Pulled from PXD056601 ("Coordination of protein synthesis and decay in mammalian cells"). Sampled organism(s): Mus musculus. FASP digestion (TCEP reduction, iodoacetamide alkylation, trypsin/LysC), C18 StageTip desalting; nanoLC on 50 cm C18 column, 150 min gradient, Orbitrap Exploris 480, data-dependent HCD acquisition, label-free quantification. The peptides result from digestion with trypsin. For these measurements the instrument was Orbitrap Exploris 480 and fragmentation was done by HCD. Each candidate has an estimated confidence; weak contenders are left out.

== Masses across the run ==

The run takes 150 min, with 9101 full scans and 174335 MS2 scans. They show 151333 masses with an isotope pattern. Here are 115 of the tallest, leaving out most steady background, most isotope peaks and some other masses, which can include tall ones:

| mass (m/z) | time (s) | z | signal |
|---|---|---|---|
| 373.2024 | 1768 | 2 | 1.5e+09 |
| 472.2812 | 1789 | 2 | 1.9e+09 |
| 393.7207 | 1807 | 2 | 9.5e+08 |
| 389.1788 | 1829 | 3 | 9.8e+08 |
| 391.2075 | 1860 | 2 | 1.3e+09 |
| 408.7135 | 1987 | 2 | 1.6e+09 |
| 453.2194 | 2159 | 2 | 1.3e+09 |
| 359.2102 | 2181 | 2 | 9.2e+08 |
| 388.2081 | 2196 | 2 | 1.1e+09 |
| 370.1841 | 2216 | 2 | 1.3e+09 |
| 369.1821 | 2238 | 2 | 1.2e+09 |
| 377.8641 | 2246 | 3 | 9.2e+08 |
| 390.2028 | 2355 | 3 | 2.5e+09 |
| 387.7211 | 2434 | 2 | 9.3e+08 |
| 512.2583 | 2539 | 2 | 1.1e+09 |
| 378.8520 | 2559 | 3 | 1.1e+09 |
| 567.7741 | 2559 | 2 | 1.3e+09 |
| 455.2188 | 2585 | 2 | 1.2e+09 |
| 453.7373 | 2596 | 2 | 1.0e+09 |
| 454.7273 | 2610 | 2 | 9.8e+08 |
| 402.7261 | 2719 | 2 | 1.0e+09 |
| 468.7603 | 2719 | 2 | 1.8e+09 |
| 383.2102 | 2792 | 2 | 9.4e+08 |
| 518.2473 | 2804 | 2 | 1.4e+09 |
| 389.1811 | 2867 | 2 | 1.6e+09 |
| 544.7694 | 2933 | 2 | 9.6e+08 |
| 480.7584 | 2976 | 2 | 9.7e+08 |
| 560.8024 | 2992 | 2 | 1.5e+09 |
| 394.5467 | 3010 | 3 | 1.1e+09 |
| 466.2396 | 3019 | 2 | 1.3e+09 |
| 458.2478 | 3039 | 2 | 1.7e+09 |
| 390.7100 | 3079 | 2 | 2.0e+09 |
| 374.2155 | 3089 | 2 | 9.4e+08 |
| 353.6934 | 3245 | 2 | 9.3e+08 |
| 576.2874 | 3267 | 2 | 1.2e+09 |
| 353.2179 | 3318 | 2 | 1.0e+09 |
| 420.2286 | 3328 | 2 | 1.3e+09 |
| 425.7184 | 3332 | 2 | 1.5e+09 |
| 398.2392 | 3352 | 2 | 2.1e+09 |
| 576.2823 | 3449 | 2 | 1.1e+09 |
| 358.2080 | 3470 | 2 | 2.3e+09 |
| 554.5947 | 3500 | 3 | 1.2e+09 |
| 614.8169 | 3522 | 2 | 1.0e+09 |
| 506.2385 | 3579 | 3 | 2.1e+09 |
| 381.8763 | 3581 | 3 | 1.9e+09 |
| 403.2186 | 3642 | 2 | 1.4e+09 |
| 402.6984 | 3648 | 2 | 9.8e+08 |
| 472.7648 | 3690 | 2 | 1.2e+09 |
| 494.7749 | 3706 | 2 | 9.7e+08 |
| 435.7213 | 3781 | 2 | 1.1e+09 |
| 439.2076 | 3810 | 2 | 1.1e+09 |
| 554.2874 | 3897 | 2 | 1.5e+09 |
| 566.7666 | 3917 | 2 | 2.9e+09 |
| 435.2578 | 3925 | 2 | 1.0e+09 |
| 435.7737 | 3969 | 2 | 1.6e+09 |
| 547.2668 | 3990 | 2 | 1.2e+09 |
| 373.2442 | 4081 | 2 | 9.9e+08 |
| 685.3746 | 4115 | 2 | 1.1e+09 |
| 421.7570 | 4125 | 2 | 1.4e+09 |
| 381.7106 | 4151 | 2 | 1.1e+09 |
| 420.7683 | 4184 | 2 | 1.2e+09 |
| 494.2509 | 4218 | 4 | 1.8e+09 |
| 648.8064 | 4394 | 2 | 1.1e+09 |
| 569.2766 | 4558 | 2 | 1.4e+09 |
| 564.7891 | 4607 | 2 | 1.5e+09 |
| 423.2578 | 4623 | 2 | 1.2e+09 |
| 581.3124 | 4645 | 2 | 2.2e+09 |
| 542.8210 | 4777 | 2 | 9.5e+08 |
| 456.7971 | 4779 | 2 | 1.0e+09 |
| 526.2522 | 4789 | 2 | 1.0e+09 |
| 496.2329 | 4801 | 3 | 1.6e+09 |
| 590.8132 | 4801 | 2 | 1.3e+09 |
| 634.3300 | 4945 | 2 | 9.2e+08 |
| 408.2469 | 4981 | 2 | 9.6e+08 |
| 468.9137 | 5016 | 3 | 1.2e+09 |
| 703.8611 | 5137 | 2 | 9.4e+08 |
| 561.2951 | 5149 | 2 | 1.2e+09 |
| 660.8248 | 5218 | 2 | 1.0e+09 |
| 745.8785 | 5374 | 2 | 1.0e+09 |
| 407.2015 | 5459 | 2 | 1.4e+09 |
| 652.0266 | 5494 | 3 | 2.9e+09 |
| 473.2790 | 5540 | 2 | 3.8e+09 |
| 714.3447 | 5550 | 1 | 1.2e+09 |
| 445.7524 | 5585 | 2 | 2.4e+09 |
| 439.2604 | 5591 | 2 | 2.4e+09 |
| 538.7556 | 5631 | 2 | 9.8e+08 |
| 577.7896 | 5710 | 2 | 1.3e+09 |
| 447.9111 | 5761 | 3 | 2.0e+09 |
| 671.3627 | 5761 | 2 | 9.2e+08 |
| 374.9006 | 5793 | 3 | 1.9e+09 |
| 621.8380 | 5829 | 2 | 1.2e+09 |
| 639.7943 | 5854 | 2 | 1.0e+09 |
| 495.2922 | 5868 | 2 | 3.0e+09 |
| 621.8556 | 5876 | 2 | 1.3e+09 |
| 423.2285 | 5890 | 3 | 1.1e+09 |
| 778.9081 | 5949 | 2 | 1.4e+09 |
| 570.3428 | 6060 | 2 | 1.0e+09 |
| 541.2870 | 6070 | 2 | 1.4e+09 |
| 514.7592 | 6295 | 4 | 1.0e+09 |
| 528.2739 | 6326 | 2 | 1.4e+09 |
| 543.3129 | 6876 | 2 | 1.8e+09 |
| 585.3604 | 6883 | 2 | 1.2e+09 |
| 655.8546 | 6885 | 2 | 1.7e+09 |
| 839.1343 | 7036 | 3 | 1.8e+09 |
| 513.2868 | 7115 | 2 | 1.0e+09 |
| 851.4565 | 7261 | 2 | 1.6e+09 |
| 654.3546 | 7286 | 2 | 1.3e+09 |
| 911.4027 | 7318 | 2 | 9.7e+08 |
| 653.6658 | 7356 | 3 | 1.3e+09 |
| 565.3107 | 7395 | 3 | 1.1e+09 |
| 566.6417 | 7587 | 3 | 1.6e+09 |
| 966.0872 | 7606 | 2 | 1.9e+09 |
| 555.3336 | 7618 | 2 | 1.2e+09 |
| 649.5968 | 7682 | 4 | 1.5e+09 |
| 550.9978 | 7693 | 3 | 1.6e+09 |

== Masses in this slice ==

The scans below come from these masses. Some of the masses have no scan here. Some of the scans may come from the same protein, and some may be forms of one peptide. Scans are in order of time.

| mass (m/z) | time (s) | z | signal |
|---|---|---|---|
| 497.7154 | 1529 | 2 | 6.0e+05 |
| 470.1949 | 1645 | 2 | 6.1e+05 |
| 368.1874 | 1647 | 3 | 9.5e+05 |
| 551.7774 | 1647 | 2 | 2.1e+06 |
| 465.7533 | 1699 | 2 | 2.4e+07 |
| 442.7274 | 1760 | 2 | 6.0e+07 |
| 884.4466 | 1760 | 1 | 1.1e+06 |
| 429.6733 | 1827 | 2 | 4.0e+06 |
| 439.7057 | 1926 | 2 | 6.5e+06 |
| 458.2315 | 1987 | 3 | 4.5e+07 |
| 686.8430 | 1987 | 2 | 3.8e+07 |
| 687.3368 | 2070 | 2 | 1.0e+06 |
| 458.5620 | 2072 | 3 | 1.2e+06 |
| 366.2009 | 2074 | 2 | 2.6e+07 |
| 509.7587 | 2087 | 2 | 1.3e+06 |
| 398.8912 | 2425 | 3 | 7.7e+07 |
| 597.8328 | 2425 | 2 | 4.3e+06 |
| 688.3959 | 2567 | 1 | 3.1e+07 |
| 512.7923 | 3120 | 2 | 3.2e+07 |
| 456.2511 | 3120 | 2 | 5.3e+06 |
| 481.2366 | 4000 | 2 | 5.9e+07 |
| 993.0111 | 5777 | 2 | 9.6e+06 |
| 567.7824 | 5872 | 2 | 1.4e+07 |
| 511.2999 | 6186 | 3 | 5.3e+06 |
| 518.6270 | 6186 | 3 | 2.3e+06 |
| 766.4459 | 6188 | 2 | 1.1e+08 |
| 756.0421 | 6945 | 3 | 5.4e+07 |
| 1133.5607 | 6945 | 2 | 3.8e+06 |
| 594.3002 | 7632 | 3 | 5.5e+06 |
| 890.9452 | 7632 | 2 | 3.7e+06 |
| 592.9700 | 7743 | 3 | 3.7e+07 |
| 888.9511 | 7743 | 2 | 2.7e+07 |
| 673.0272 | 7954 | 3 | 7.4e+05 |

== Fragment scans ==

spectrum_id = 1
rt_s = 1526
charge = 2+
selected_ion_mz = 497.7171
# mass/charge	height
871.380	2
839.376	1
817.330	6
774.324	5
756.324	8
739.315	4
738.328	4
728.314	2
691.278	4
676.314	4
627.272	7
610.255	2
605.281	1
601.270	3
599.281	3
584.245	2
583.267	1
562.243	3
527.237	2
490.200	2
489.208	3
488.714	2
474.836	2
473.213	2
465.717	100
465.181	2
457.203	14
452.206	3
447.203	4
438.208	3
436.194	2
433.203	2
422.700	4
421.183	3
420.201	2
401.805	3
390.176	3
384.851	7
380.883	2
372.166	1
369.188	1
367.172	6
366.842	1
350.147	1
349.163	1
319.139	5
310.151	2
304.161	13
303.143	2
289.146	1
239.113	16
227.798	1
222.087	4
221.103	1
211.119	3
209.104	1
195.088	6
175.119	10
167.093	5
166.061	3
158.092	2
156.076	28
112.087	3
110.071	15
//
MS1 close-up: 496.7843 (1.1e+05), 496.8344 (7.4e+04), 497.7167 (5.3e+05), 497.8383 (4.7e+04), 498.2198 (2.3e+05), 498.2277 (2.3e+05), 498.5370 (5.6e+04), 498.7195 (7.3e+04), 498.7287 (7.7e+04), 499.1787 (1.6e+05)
Fragment ions: {"465.717": "p-CH4SO 2+", "304.161": "y2", "175.119": "y1", "627.272": "b5-CH4SO", "774.324": "y6-CH4SO", "489.208": "p-NH3 2+", "112.087": "immonium R-NH3", "562.243": "y4", "158.092": "y1-NH3", "488.714": "p-H2O 2+", "433.203": "y3", "369.188": "b3-CH4SO"}
Sequences that fit:
- RM[+15.9949]EEEER: fairly high, 90%
Protein: Plectin (Plec, Q9QXS1)

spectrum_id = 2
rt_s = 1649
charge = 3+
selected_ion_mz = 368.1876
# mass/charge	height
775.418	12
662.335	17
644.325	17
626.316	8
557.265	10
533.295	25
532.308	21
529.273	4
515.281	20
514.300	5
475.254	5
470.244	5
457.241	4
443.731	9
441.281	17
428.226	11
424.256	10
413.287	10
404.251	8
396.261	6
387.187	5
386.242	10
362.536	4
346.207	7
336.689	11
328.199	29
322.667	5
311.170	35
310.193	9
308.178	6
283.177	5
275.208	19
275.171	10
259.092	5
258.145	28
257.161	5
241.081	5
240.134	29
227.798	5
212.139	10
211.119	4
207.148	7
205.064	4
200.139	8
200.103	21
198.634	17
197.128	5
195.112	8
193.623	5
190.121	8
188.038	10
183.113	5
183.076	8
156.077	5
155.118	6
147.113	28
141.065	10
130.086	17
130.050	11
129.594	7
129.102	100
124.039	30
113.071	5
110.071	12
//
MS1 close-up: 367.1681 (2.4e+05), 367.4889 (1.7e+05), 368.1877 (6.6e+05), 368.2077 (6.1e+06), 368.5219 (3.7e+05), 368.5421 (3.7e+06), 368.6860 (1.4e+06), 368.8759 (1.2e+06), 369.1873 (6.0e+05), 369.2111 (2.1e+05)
Fragment ions: {"129.102": "y1-H2O", "328.199": "y3-H2O", "147.113": "y1", "258.145": "y2-NH3", "130.086": "y1-NH3", "428.226": "b4", "275.171": "y2", "557.265": "b5", "346.207": "y3", "475.254": "y4", "257.161": "y2-H2O", "529.273": "a5", "457.241": "y4-H2O", "211.119": "b2-NH3"}
Sequences that fit:
- ARAEEAEAQK: high, 99%
Protein: Plectin (Plec, Q9QXS1)

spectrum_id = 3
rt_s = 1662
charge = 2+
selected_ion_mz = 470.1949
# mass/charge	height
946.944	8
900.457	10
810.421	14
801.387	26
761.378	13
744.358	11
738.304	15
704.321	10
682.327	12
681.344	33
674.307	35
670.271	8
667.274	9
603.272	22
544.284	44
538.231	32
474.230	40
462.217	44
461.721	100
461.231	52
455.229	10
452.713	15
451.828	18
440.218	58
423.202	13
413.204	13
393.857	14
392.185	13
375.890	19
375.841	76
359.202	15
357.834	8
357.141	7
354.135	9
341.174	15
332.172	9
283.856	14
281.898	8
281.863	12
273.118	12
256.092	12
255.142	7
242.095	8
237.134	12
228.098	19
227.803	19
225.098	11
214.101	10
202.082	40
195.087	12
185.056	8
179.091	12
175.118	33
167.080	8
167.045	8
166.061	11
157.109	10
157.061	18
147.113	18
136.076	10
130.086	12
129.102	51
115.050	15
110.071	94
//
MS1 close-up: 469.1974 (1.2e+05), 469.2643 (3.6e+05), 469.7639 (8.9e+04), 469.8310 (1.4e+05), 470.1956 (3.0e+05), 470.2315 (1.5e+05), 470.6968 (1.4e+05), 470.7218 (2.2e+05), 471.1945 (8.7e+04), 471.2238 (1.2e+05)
Fragment ions: {"202.082": "b2", "474.230": "y4-CH4SO", "674.307": "y6-CH4SO", "175.118": "y1", "538.231": "y4", "603.272": "y5-CH4SO", "359.202": "y3-CH4SO", "738.304": "y6", "423.202": "y3", "256.092": "b3-NH3", "273.118": "b3", "157.109": "y1-H2O", "667.274": "y5", "185.056": "b2-NH3"}
Sequences that fit:
- SNAEDTM[+15.9949]R: fairly high, 90%
Protein: Plectin (Plec, Q9QXS1)

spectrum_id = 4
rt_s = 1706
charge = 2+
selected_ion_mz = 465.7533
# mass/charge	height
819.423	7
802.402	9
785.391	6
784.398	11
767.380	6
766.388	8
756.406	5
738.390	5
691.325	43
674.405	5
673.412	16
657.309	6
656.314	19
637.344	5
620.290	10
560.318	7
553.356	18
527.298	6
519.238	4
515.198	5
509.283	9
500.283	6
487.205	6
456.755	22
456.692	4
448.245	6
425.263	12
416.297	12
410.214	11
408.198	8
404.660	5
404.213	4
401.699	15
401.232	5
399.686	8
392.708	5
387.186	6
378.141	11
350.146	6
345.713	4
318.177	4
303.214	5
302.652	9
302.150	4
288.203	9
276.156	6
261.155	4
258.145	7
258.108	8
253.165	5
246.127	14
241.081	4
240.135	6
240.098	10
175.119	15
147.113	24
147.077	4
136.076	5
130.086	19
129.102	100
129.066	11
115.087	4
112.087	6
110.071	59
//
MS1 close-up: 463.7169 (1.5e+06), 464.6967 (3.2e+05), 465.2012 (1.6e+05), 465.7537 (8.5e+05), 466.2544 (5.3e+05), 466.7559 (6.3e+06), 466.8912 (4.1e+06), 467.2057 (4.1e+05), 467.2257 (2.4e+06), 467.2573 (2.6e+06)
Fragment ions: {"129.102": "y1-H2O", "147.113": "y1", "456.755": "p-H2O 2+", "130.086": "y1-NH3", "673.412": "y5", "784.398": "b6", "240.098": "b2-H2O", "509.283": "b4-H2O", "766.388": "b6-H2O", "258.108": "b2", "258.145": "y2-H2O", "560.318": "y4", "387.186": "y3-NH3", "767.380": "b6-NH3", "527.298": "b4", "276.156": "y2", "112.087": "immonium R-NH3", "637.344": "b5-H2O", "401.232": "y6 2+", "392.708": "b6 2+", "756.406": "a6", "404.213": "y3", "241.081": "b2-NH3"}
Sequences that fit:
- EQLRQEK: high, 99%
Protein: Plectin (Plec, Q9QXS1)

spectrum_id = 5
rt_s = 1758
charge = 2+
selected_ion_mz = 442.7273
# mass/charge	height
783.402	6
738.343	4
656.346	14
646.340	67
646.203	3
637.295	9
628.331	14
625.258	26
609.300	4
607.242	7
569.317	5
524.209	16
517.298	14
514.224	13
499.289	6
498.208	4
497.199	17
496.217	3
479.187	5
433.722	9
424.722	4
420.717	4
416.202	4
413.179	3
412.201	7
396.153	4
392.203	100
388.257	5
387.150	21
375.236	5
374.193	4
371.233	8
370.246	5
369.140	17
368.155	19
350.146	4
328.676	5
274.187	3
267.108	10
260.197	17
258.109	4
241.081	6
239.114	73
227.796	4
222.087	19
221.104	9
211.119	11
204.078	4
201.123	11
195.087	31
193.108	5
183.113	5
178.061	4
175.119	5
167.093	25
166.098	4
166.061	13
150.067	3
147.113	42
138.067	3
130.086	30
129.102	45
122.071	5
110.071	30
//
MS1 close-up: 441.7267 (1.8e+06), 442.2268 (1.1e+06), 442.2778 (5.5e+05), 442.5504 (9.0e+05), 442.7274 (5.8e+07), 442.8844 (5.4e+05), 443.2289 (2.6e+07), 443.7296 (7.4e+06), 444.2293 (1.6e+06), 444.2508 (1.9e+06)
Fragment ions: {"392.203": "y6 2+", "239.114": "b2", "646.340": "y5", "129.102": "y1-H2O", "147.113": "y1", "110.071": "immonium H", "130.086": "y1-NH3", "625.258": "b5", "387.150": "internal EEQ", "368.155": "b3", "260.197": "y2", "369.140": "internal EEQ-H2O", "497.199": "b4", "524.209": "internal HEEQ", "517.298": "y4", "628.331": "y5-H2O", "211.119": "a2", "267.108": "internal HE", "433.722": "p-H2O 2+", "221.104": "b2-H2O", "371.233": "y3-NH3", "607.242": "b5-H2O", "783.402": "y6", "499.289": "y4-H2O", "370.246": "y3-H2O", "479.187": "b4-H2O", "388.257": "y3", "738.343": "b6", "258.109": "internal EQ", "396.153": "internal HEE", "350.146": "b3-H2O"}
Sequences that fit:
- THEEQLK: high, 99%
Protein: Plectin (Plec, Q9QXS1)

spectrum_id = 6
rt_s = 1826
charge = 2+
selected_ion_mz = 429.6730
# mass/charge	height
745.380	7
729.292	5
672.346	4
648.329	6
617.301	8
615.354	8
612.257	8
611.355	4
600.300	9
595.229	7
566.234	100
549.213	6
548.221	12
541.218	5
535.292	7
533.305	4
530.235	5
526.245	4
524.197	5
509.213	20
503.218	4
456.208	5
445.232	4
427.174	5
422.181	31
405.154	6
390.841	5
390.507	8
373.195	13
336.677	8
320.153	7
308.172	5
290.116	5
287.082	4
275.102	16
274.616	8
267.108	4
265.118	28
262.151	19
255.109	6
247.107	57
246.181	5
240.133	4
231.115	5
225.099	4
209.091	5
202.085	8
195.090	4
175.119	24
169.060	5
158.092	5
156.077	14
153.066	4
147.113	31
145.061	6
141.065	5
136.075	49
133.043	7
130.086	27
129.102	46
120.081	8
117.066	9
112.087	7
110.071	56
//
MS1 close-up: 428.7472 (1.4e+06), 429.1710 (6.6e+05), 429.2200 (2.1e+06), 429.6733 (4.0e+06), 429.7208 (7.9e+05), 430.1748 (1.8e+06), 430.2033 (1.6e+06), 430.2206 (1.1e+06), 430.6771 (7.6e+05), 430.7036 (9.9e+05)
Fragment ions: {"566.234": "y5", "136.075": "immonium Y", "422.181": "y3", "265.118": "a2", "175.119": "y1", "509.213": "y4", "262.151": "y2", "275.102": "b2-H2O", "548.221": "y5-H2O", "117.066": "internal GS-CO", "274.616": "y5-H2O 2+", "112.087": "immonium R-NH3", "133.043": "immonium C(cam)", "145.061": "internal GS", "255.109": "y4 2+", "549.213": "y5-NH3", "405.154": "y3-NH3", "729.292": "y6", "158.092": "y1-NH3"}
Sequences that fit:
- EYGSC[+57.0215]SR: high, 99%
Protein: Plectin (Plec, Q9QXS1)

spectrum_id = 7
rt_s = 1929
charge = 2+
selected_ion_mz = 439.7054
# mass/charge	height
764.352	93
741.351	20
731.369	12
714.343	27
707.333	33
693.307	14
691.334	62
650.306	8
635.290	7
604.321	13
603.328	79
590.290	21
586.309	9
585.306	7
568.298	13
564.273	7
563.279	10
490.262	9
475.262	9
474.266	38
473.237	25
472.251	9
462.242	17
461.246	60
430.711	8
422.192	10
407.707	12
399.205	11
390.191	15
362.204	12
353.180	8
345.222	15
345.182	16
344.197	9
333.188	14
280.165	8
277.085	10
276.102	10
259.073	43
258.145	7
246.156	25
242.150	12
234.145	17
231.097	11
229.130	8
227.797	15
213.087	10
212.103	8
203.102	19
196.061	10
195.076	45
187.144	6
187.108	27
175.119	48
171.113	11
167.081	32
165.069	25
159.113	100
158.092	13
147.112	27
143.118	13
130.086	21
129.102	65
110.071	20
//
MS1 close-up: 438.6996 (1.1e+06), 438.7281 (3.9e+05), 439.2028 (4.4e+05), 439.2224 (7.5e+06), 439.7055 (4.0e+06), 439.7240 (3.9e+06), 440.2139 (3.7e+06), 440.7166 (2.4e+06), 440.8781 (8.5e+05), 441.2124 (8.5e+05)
Fragment ions: {"175.119": "y1", "259.073": "b2-NH3", "474.266": "y4", "714.343": "y6-NH3", "246.156": "y2", "345.222": "y3", "158.092": "y1-NH3", "731.369": "y6", "407.707": "p-CH4SO 2+", "276.102": "b2", "229.130": "y2-NH3", "212.103": "b2-CH4SO"}
Sequences that fit:
- M[+15.9949]QEEVAR: high, 99%
Protein: Plectin (Plec, Q9QXS1)
Apparently also in the isolation window: IGGSTETGR, 2+, precursor 439.22. Ions: b2 171.113, y3 333.188, y5 563.279, y6 650.306, y7 707.333, y8 764.352

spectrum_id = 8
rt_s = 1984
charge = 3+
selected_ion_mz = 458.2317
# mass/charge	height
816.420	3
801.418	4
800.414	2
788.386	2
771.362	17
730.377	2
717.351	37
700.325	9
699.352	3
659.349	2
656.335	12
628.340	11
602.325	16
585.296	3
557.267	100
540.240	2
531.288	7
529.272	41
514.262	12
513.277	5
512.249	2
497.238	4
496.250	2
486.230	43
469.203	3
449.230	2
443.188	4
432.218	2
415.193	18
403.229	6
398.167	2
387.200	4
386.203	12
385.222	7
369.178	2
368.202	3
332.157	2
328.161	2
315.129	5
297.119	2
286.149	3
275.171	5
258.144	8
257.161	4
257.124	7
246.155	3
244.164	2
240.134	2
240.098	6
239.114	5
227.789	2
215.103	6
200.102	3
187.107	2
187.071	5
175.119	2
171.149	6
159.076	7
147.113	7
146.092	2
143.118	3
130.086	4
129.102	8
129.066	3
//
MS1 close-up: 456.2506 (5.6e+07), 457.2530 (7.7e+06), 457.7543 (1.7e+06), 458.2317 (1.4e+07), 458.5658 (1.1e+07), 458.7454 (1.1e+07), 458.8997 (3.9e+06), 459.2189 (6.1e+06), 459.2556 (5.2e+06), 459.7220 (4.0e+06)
Fragment ions: {"557.267": "b5", "486.230": "b4", "529.272": "a5", "717.351": "y6", "415.193": "b3", "771.362": "b7", "602.325": "y5", "514.262": "y4-NH3", "656.335": "b6", "386.203": "y3-NH3", "628.340": "a6", "700.325": "y6-NH3", "258.144": "y2-NH3", "129.102": "y1-H2O", "531.288": "y4", "147.113": "y1", "257.124": "internal QQ", "159.076": "internal DA-CO", "215.103": "internal VD", "403.229": "y3", "275.171": "y2", "187.071": "internal DA", "513.277": "y4-H2O", "315.129": "internal DAQ", "130.086": "y1-NH3", "257.161": "y2-H2O", "443.188": "internal DAQQ", "387.200": "a3", "286.149": "b2", "585.296": "y5-NH3", "816.420": "y7", "469.203": "b4-NH3", "200.102": "internal AQ", "540.240": "b5-NH3", "187.107": "internal VD-CO", "398.167": "b3-NH3", "328.161": "internal AQQ"}
Sequences that fit:
- REEAAVDAQQQK: high, 99%
Protein: Plectin (Plec, Q9QXS1)

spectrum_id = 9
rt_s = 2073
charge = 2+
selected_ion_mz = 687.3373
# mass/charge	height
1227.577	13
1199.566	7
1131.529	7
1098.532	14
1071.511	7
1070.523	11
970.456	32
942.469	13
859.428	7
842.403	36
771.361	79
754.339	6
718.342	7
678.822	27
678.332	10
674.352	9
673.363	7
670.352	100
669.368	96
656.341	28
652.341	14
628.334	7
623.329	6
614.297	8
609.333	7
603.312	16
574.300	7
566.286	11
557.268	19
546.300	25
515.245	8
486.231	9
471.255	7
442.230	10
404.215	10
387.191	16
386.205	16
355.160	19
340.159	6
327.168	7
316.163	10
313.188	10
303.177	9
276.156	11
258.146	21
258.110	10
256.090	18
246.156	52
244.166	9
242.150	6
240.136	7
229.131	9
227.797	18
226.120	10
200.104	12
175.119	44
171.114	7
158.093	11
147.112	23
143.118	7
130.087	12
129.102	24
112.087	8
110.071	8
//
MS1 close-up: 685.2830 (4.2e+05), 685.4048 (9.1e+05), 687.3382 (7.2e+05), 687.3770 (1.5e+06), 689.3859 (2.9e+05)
Relative to scan 8, the neutral mass is about 0.99 Da heavier. Recurring here: that scan's b4, b5, b6, b7 and y1. Shifted by that mass: scan 8's y2 to 276.156, y3 to 404.215, y5 to 603.312, y6 to 718.342.
Fragment ions: {"771.361": "b7", "842.403": "b8", "970.456": "b9", "656.341": "b6", "678.822": "p-NH3 2+", "129.102": "y1-H2O", "147.112": "y1", "258.146": "y2-H2O", "557.268": "b5", "387.191": "a3", "386.205": "y3-H2O", "603.312": "y5", "1098.532": "b10", "942.469": "y9-NH3", "1227.577": "b11", "130.087": "y1-NH3", "276.156": "y2", "1070.523": "y10-H2O", "404.215": "y3", "678.332": "p-H2O 2+", "486.231": "b4", "112.087": "immonium R-NH3", "515.245": "y4-NH3", "1199.566": "y11-H2O", "1071.511": "y10-NH3", "718.342": "y6", "242.150": "internal AAV", "754.339": "b7-NH3"}
Sequences that fit:
- REEAAVDAQQQ[+0.9840]K: high, 99%
Protein: Plectin (Plec, Q9QXS1)

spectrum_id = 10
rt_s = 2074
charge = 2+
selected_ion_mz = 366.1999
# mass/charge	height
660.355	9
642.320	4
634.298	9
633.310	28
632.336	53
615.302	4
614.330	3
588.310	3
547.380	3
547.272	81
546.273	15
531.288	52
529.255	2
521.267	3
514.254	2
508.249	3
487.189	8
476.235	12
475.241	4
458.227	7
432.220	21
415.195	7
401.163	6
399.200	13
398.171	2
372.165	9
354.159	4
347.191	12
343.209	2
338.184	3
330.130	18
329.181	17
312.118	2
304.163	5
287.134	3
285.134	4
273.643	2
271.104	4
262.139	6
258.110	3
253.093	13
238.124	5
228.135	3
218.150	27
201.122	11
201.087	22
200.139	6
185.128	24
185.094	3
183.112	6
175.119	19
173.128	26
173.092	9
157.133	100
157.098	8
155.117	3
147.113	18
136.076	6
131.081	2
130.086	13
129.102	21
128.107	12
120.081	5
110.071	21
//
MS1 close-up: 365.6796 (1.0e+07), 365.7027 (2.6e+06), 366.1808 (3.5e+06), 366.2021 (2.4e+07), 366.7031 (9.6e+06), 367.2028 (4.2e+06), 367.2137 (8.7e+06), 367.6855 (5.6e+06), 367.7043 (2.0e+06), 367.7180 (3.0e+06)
Fragment ions: {"157.133": "a2", "547.272": "y5", "218.150": "y2", "185.128": "b2", "201.087": "internal AE", "129.102": "y1-H2O", "147.113": "y1", "330.130": "internal AEE", "329.181": "y3-H2O", "130.086": "y1-NH3", "347.191": "y3", "476.235": "y4", "201.122": "y2-NH3", "173.092": "internal AE-CO", "660.355": "y6", "458.227": "y4-H2O", "200.139": "y2-H2O", "514.254": "b5", "312.118": "internal AEE-H2O"}
Sequences that fit:
- ALAEEAK: high, 99%
Protein: Plectin (Plec, Q9QXS1)

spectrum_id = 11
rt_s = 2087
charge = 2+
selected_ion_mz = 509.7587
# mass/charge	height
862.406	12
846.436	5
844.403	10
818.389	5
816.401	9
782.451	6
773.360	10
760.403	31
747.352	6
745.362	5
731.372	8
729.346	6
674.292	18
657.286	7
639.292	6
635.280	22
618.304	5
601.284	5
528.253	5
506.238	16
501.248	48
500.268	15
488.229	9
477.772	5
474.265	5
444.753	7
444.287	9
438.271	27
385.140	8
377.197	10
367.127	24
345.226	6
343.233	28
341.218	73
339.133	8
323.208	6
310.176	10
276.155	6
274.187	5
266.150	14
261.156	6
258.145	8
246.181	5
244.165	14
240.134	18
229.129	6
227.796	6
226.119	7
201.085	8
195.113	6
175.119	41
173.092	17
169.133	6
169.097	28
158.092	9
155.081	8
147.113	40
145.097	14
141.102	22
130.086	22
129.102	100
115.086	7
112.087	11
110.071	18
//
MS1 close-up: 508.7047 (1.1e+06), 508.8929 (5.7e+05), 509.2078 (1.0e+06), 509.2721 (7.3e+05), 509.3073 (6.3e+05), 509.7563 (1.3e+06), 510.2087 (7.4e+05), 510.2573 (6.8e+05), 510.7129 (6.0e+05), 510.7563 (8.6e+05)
Compared with scan 7, this peptide measures about 140.11 Da heavier. Shared peaks include that scan's y1, y3, y4 and y6.
Fragment ions: {"501.248": "p-NH3 2+", "175.119": "y1", "674.292": "b5", "862.406": "y7", "112.087": "immonium R-NH3", "773.360": "b6", "844.403": "b7", "816.401": "a7", "158.092": "y1-NH3", "731.372": "y6", "229.129": "y2-NH3", "345.226": "y3", "474.265": "y4", "745.362": "a6"}
Sequences that fit:
- RMQEEVAR: high, 99%
Protein: Plectin (Plec, Q9QXS1)

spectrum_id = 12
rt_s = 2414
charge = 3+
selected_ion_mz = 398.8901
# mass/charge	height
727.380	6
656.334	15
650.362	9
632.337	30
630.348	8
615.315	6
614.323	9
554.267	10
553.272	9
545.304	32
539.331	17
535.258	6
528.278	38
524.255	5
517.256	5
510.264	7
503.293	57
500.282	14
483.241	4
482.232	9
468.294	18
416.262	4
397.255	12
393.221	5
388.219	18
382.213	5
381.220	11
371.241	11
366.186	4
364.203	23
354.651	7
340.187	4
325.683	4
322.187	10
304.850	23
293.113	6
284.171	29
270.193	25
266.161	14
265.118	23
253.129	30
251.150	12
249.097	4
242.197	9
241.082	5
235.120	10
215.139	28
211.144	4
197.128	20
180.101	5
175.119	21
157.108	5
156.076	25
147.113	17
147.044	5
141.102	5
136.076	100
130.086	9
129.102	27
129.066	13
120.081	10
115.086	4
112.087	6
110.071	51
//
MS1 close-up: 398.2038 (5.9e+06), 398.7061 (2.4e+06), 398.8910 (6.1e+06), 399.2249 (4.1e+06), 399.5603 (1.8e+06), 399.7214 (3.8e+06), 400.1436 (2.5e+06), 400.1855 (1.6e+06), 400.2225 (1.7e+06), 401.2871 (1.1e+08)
Fragment ions: {"110.071": "immonium H", "528.278": "b4", "284.171": "y2", "129.102": "y1-H2O", "270.193": "b2", "468.294": "y4", "539.331": "y5", "147.113": "y1", "656.334": "b5", "266.161": "y2-H2O", "500.282": "a4", "397.255": "y3", "371.241": "a3", "381.220": "b3-H2O", "322.187": "internal ALH", "130.086": "y1-NH3", "650.362": "y6-NH3", "242.197": "a2", "510.264": "b4-H2O", "112.087": "immonium R-NH3", "727.380": "b6", "382.213": "b3-NH3", "393.221": "p-NH3 3+", "325.683": "y6-NH3 2+"}
Sequences that fit:
- RLEEQAALHK: high, 99%
Protein: Plectin (Plec, Q9QXS1)

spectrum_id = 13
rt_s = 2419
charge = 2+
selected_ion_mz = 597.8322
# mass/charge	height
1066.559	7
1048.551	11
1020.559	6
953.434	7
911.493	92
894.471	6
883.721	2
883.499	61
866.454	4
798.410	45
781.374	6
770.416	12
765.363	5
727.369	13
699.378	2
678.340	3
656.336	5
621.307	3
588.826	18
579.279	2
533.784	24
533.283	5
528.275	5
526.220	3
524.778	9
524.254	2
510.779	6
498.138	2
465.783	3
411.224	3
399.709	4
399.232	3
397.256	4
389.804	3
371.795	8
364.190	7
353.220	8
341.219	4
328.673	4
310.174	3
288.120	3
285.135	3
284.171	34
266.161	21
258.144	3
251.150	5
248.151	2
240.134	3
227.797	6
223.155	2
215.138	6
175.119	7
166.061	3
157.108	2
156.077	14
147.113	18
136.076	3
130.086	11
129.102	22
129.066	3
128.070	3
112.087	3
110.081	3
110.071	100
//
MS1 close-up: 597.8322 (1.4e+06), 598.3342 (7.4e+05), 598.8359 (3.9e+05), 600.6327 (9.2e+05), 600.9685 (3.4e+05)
The same neutral mass as scan 12, at another charge and at about the same time. Recurring here: scan 12's b4, b5, b6, y1, y2 and y3.
Fragment ions: {"110.071": "immonium H", "911.493": "b8", "883.499": "a8", "798.410": "b7", "284.171": "y2", "129.102": "y1-H2O", "266.161": "y2-H2O", "147.113": "y1", "588.826": "p-H2O 2+", "727.369": "b6", "770.416": "a7", "1048.551": "b9", "130.086": "y1-NH3", "524.778": "b9 2+", "364.190": "b6 2+", "510.779": "y9-H2O 2+", "1020.559": "a9", "894.471": "b8-NH3", "251.150": "internal LH", "656.336": "b5", "528.275": "b4", "328.673": "b5 2+", "397.256": "y3", "399.709": "b7 2+", "399.232": "b3", "112.087": "immonium R-NH3", "223.155": "internal LH-CO", "699.378": "a6"}
Sequences that fit:
- RLEEQAALHK: high, 99%
Protein: Plectin (Plec, Q9QXS1)

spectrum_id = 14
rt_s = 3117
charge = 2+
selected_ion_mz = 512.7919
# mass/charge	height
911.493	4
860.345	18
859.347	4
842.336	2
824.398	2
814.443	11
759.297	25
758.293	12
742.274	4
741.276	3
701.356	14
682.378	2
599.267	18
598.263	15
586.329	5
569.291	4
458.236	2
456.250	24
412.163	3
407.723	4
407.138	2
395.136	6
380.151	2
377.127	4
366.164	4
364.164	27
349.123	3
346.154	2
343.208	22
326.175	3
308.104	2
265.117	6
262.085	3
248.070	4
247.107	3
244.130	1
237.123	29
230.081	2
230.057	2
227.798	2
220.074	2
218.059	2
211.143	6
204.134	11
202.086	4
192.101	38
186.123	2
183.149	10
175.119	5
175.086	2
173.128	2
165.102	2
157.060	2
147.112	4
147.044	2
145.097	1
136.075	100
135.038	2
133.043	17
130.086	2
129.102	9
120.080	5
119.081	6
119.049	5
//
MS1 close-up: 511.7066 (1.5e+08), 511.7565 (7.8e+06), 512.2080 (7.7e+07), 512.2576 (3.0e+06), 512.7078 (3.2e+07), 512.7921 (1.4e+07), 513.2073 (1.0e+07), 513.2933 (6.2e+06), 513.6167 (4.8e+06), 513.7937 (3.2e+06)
Fragment ions: {"456.250": "y8 2+", "343.208": "y3", "701.356": "y6", "814.443": "y7", "183.149": "a2", "211.143": "b2", "586.329": "y5", "175.119": "y1", "407.723": "y7 2+", "911.493": "y8", "458.236": "y4", "682.378": "b6"}
Sequences that fit:
- LPLDKDPAR: high, 99%
Protein: Plectin (Plec, Q9QXS1)
Apparently also in the isolation window: YTC[+57.0215]SFC[+57.0215]GK, 2+, precursor 511.71. Ions: y1 147.112, y2 204.134, b2 265.117, y3 364.164, y5 598.263, y6 758.293, y7 859.347

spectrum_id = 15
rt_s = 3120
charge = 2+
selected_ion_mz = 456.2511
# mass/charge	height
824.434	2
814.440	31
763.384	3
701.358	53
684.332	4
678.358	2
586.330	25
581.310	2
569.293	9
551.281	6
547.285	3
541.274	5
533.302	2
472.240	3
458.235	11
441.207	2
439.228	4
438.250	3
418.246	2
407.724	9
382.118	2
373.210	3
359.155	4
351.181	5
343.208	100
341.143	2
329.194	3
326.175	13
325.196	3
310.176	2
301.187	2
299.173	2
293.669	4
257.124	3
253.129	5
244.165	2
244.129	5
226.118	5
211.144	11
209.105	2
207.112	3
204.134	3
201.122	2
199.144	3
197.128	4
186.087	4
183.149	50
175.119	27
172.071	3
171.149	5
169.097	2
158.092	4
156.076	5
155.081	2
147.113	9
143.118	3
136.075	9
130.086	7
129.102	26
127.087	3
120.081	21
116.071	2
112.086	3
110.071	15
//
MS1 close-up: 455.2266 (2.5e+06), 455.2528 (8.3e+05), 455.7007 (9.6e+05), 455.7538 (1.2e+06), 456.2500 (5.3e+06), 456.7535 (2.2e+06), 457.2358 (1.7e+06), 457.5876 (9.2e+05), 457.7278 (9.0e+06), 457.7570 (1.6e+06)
Against scan 14, this peptide measures about 113.08 Da lighter. Shared peaks include scan 14's y1, y3, y4, y5, y6, y7 and y7 2+. Shifted by that mass: that scan's b6 to 569.293 (b5 here).
Fragment ions: {"343.208": "y3", "701.358": "y6", "183.149": "a2", "814.440": "y7", "175.119": "y1", "586.330": "y5", "326.175": "b3", "458.235": "y4", "211.144": "b2", "407.724": "y7 2+", "569.293": "b5", "551.281": "b5-H2O", "244.129": "internal DK", "351.181": "y6 2+", "684.332": "y6-NH3", "359.155": "internal DKD", "293.669": "y5 2+", "158.092": "y1-NH3", "325.196": "y3-H2O", "472.240": "internal LDKD", "112.086": "immonium R-NH3", "169.097": "internal PA", "441.207": "y4-NH3"}
Sequences that fit:
- PLDKDPAR: high, 99%
Protein: Plectin (Plec, Q9QXS1)

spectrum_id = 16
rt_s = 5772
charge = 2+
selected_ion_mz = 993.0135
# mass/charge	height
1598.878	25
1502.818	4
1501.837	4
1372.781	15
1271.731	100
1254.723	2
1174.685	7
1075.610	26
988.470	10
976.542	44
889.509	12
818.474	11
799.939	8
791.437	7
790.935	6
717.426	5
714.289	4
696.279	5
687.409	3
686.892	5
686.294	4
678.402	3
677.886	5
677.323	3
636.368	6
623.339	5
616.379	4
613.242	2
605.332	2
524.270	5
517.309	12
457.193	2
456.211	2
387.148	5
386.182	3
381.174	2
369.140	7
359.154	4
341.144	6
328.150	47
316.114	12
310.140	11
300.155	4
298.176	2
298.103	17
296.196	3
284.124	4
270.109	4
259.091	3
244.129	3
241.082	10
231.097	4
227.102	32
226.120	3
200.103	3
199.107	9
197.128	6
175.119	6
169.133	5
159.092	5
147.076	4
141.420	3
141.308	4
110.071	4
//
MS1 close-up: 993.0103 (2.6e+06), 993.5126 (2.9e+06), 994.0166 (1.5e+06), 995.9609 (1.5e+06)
Fragment ions: {"1271.731": "y13", "328.150": "internal PET", "976.542": "y10", "227.102": "internal PE", "1075.610": "y11", "1598.878": "y16", "298.103": "b3-H2O", "1372.781": "y14", "517.309": "y5", "316.114": "b3", "889.509": "y9", "310.140": "internal PET-H2O", "818.474": "y8", "241.082": "b2-H2O", "199.107": "internal TP", "799.939": "y16 2+", "791.437": "y16-H2O 2+ isotope", "369.140": "b4-H2O", "1174.685": "y12", "790.935": "y16-H2O 2+", "197.128": "internal PV", "636.368": "y13 2+", "175.119": "y1", "524.270": "internal PETPV", "717.426": "y7", "387.148": "b4", "169.133": "internal PV-CO", "696.279": "b7-H2O", "623.339": "internal PETPVV", "686.892": "y14 2+", "677.886": "y14-H2O 2+", "616.379": "y6", "1501.837": "y15", "686.294": "a7", "359.154": "a4", "714.289": "b7", "231.097": "a2", "296.196": "internal PVV", "259.091": "b2", "226.120": "internal GAP", "298.176": "internal TPV", "613.242": "b6"}
Sequences that fit:
- EEGAPETPVVSATTVGTLAR: high, 99%
Protein: Plectin (Plec, Q9QXS1)

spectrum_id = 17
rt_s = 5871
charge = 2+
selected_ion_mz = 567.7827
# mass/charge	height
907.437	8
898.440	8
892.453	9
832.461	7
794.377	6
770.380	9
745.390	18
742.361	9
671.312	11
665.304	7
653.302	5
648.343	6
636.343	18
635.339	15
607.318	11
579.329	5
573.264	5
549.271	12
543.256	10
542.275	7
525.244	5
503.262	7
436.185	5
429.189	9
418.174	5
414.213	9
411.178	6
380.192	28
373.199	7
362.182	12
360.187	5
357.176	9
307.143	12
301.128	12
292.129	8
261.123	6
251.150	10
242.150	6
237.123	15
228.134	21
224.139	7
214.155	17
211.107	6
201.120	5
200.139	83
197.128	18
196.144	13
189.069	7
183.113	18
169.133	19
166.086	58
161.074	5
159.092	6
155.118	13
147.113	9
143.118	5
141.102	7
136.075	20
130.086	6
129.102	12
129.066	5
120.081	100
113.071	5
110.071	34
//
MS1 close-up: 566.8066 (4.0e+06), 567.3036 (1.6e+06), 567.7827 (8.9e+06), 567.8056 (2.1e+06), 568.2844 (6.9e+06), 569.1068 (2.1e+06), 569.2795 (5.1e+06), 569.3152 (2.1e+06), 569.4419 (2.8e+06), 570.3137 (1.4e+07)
Fragment ions: {"120.081": "immonium F", "200.139": "a2", "166.086": "y1", "110.071": "immonium H", "380.192": "internal ELH", "228.134": "b2", "136.075": "immonium Y", "237.123": "y2", "362.182": "internal ELH-H2O", "301.128": "internal HY", "607.318": "b5", "251.150": "internal LH", "543.256": "internal ELHY", "429.189": "internal HYQ", "770.380": "b6", "414.213": "internal LHY", "357.176": "b3", "292.129": "internal YQ", "898.440": "b7", "907.437": "y7", "665.304": "y5", "542.275": "internal LHYQ", "211.107": "b2-NH3"}
Sequences that fit:
- NLELHYQAF: high, 99%
Protein: Plectin (Plec, Q9QXS1)

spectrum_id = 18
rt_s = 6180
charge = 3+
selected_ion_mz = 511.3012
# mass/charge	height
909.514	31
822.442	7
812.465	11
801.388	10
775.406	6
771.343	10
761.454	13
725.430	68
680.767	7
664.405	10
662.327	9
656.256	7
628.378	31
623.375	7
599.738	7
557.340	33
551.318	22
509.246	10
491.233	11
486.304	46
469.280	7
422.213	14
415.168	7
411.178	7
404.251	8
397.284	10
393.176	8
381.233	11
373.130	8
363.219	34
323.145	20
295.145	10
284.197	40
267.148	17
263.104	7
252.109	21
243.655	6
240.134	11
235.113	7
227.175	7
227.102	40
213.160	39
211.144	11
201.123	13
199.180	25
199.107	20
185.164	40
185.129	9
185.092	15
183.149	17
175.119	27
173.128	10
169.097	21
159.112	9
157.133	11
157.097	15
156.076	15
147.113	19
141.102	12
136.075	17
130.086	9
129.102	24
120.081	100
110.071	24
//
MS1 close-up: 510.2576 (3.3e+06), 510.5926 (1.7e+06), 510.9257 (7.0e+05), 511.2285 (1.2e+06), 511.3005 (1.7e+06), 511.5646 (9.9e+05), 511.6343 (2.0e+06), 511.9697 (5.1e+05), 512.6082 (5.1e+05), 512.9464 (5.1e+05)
Fragment ions: {"725.430": "y7", "486.304": "y4", "284.197": "b3", "185.164": "a2", "213.160": "b2", "363.219": "y7 2+", "557.340": "y5", "628.378": "y6", "909.514": "y9", "175.119": "y1", "551.318": "internal PAAPTL", "240.134": "internal PAA", "812.465": "y8", "397.284": "b4", "469.280": "y4-NH3", "623.375": "b6", "243.655": "y4 2+"}
Sequences that fit:
- VLALPEPSPAAPTLR: high, 99%
Protein: Plectin (Plec, Q9QXS1)

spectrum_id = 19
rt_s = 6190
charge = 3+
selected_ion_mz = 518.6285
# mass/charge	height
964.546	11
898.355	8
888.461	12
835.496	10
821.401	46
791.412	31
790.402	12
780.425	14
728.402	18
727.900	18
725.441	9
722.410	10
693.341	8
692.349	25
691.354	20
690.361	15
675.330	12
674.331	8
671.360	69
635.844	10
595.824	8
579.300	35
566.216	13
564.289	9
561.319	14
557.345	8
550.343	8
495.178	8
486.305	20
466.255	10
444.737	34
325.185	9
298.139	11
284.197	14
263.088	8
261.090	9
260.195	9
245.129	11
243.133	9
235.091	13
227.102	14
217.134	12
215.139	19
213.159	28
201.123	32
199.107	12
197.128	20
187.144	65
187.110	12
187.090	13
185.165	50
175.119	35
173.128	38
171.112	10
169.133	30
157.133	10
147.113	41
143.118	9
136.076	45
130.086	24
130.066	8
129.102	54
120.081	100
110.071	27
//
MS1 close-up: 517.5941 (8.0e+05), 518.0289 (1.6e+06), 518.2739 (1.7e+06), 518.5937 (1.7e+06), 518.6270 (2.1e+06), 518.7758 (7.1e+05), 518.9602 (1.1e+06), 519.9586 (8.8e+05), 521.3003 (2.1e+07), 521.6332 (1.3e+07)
Against scan 18, this peptide measures about 21.98 Da heavier. Shared peaks include that scan's b2, b3, y1, y4, y5 and y7.
Fragment ions: {"671.360": "y13 2+", "185.165": "a2", "175.119": "y1", "579.300": "y11 2+", "213.159": "b2", "486.305": "y4", "728.402": "y14 2+ isotope", "727.900": "y14 2+", "284.197": "b3", "635.844": "y12 2+", "725.441": "y7", "557.345": "y5"}
Sequences that fit:
- VLALPEPSPAAPTLR + a sodium ion in place of a proton (+21.982 Da) (site open): fairly high, 90%
Protein: Plectin (Plec, Q9QXS1)

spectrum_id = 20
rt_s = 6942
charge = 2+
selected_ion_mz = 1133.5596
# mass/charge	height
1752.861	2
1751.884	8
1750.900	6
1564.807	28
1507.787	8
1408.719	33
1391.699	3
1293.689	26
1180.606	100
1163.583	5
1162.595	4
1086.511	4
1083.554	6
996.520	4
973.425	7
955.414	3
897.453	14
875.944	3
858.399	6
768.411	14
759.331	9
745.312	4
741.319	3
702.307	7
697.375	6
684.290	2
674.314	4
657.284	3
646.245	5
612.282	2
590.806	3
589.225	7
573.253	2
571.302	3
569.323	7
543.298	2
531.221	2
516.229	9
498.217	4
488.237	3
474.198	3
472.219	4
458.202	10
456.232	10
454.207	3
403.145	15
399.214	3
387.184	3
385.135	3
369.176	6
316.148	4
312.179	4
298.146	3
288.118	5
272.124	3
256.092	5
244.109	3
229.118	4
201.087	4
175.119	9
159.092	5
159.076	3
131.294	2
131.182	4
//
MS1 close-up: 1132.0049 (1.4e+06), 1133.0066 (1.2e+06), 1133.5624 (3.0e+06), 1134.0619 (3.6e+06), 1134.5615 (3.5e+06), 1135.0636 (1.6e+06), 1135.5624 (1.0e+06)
Fragment ions: {"1180.606": "y11", "1408.719": "y13", "1564.807": "y15", "1293.689": "y12", "403.145": "internal DSAE", "897.453": "y8", "768.411": "y7", "456.232": "y4", "458.202": "internal WGVD", "516.229": "b5", "175.119": "y1", "759.331": "b7", "1507.787": "y14", "702.307": "b6", "973.425": "b9", "1083.554": "y10", "1750.900": "y16", "369.176": "b4-H2O", "697.375": "y6", "858.399": "b8", "288.118": "internal SAE", "159.092": "immonium W", "1163.583": "y11-NH3", "316.148": "b3", "229.118": "b2", "498.217": "b5-H2O", "674.314": "a6", "996.520": "y9", "472.219": "internal EWGV", "201.087": "internal AE", "1162.595": "y11-H2O", "1086.511": "b10", "312.179": "y2", "387.184": "b4", "159.076": "internal SA", "474.198": "internal SAEW", "272.124": "internal GVD", "590.806": "y11 2+", "741.319": "b7-H2O", "488.237": "a5", "1391.699": "y13-NH3", "875.944": "y16 2+", "244.109": "internal WG", "399.214": "y3", "955.414": "b9-H2O"}
Sequences that fit:
- IDSAEWGVDLPSVEAQLGSHR: high, 99%
Protein: Plectin (Plec, Q9QXS1)

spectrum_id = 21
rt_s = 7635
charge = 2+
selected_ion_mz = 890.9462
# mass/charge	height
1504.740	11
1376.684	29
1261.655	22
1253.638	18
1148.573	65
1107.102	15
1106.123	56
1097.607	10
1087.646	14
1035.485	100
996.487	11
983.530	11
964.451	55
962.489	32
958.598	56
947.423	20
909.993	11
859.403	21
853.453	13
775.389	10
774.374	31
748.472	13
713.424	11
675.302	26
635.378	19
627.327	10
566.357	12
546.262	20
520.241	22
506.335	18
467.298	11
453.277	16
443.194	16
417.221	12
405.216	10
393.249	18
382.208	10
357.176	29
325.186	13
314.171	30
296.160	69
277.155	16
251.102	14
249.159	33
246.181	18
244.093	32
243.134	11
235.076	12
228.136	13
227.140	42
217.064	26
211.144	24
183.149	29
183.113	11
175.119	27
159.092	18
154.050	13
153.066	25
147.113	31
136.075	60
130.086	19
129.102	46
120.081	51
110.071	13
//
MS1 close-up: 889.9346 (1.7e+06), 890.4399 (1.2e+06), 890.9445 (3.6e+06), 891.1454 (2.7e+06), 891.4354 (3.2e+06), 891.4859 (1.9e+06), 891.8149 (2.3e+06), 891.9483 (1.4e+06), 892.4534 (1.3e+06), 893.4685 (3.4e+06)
Fragment ions: {"1035.485": "y8", "1148.573": "y9", "136.075": "immonium Y", "964.451": "y7", "249.159": "a2", "774.374": "y6", "1376.684": "y11", "357.176": "internal LQD", "175.119": "y1", "675.302": "y5", "1261.655": "y10", "520.241": "b4", "546.262": "y4", "947.423": "y7-NH3", "159.092": "immonium W", "277.155": "b2", "417.221": "y3", "1504.740": "y12", "405.216": "b3"}
Sequences that fit:
- YLQDLLAW[+3.9949]VEENQR: fairly high, 90%
Protein: Plectin (Plec, Q9QXS1)

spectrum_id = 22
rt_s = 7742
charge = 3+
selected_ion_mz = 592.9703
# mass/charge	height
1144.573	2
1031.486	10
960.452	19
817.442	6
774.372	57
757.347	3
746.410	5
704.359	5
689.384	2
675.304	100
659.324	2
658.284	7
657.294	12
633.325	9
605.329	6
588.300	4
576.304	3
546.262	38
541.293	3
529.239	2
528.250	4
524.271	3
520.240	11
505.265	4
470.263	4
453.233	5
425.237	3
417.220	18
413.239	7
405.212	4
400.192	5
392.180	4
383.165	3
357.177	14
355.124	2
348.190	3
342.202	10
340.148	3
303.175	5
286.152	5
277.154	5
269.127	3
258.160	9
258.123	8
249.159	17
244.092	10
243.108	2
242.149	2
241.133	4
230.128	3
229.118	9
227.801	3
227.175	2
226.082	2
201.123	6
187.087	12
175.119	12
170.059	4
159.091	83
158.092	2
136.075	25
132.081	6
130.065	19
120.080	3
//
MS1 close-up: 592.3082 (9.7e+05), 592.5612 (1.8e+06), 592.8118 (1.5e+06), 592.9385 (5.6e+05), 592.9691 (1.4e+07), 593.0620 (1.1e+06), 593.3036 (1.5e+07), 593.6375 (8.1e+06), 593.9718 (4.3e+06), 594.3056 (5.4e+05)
Relative to scan 21, this peptide measures about 3.99 Da lighter. Recurring here: scan 21's b2, b3, b4, y1, y3, y4, y5 and y6. Shifted by that mass: that scan's y7 to 960.452, y8 to 1031.486, y9 to 1144.573.
Fragment ions: {"675.304": "y5", "159.091": "immonium W", "774.372": "y6", "546.262": "y4", "136.075": "immonium Y", "960.452": "y7", "417.220": "y3", "249.159": "a2", "357.177": "internal LQD", "657.294": "y5-H2O", "175.119": "y1", "520.240": "b4", "1031.486": "y8", "244.092": "internal QD", "342.202": "internal DLL", "229.118": "internal DL", "633.325": "b5", "258.123": "internal AW", "658.284": "y5-NH3", "413.239": "internal DLLA", "201.123": "internal DL-CO", "817.442": "b7", "605.329": "a5", "277.154": "b2", "286.152": "y2-NH3", "746.410": "b6", "400.192": "y3-NH3", "303.175": "y2", "528.250": "y4-H2O", "470.263": "internal LQDL", "405.212": "b3", "230.128": "internal AW-CO", "757.347": "y6-NH3", "529.239": "y4-NH3", "1144.573": "y9", "227.175": "internal LL", "242.149": "internal LQ", "158.092": "y1-NH3", "243.108": "internal NQ"}
Sequences that fit:
- YLQDLLAWVEENQR: high, 99%
Protein: Plectin (Plec, Q9QXS1)

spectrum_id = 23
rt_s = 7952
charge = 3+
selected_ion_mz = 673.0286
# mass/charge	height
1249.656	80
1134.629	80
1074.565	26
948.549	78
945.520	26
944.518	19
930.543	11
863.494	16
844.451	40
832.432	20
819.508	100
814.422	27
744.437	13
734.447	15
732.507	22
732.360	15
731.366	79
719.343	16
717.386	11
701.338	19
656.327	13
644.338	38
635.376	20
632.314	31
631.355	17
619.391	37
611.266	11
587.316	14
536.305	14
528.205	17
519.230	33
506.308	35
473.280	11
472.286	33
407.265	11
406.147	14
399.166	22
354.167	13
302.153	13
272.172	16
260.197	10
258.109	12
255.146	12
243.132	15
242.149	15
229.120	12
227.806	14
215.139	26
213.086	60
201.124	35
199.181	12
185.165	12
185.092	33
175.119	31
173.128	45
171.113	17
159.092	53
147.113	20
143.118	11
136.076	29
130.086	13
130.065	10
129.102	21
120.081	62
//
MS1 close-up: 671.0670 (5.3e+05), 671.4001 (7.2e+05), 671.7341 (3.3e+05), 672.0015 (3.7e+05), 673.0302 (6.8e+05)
Fragment ions: {"731.366": "y7", "844.451": "y8", "644.338": "y6", "472.286": "y4", "519.230": "b5", "175.119": "y1", "632.314": "b6", "814.422": "b8-H2O", "945.520": "b9", "1074.565": "b10", "832.432": "b8", "701.338": "b7-H2O", "863.494": "y16 2+", "272.172": "y2", "719.343": "b7", "587.316": "y5", "406.147": "b4", "255.146": "y2-NH3"}
Sequences that fit:
- D[-18.0106]GHNLISLLEVLSGDSLPR: fairly high, 85%
Protein: Plectin (Plec, Q9QXS1)

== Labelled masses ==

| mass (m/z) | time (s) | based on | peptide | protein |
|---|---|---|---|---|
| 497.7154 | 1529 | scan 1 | RM[+15.9949]EEEER | Plec |
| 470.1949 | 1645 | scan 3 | SNAEDTM[+15.9949]R | Plec |
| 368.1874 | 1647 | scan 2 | ARAEEAEAQK | Plec |
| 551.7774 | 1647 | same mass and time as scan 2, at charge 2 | ARAEEAEAQK | Plec |
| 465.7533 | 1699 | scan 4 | EQLRQEK | Plec |
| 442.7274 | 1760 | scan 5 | THEEQLK | Plec |
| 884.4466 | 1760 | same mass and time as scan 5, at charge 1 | THEEQLK | Plec |
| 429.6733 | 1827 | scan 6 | EYGSC[+57.0215]SR | Plec |
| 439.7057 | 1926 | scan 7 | M[+15.9949]QEEVAR | Plec |
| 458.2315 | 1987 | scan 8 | REEAAVDAQQQK | Plec |
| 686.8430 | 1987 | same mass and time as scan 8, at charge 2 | REEAAVDAQQQK | Plec |
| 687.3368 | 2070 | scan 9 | REEAAVDAQQQ[+0.9840]K | Plec |
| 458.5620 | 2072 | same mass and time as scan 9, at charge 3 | REEAAVDAQQQ[+0.9840]K | Plec |
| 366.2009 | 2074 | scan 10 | ALAEEAK | Plec |
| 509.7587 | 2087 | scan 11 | RMQEEVAR | Plec |
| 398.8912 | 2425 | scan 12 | RLEEQAALHK | Plec |
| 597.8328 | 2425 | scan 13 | RLEEQAALHK | Plec |
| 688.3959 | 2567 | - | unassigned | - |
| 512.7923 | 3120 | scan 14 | LPLDKDPAR | Plec |
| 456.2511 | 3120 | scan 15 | PLDKDPAR | Plec |
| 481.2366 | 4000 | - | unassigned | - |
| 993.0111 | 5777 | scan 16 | EEGAPETPVVSATTVGTLAR | Plec |
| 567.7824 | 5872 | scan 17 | NLELHYQAF | Plec |
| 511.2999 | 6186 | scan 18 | VLALPEPSPAAPTLR | Plec |
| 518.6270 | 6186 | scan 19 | VLALPEPSPAAPTLR + a sodium ion in place of a proton (+21.982 Da) (site open) | Plec |
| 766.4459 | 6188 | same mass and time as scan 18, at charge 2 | VLALPEPSPAAPTLR | Plec |
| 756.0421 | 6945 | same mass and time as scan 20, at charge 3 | IDSAEWGVDLPSVEAQLGSHR | Plec |
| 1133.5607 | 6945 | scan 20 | IDSAEWGVDLPSVEAQLGSHR | Plec |
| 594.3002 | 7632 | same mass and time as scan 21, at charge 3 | YLQDLLAW[+3.9949]VEENQR | Plec |
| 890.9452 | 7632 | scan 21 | YLQDLLAW[+3.9949]VEENQR | Plec |
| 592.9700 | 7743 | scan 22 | YLQDLLAWVEENQR | Plec |
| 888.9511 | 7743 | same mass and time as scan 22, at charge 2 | YLQDLLAWVEENQR | Plec |
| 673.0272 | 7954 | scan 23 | D[-18.0106]GHNLISLLEVLSGDSLPR | Plec |

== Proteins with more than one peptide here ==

- Scans 1, 2, 3, 4, 5, 6, 7, 8, 9, 10, 11, 12, 13, 14, 15, 16, 17, 18, 19, 20, 21, 22 and 23: 19 peptides of Plectin (Plec, Q9QXS1). These scans cover residues 152-171, 220-238, 669-682, 684-704, 1073-1081, 1102-1108, 1154-1162, 1195-1209, 1252-1258, 1391-1397, 1488-1494, 1541-1560, 1625-1634, 1953-1959, 2024-2033 and 2098-2105 of its 4691 residues.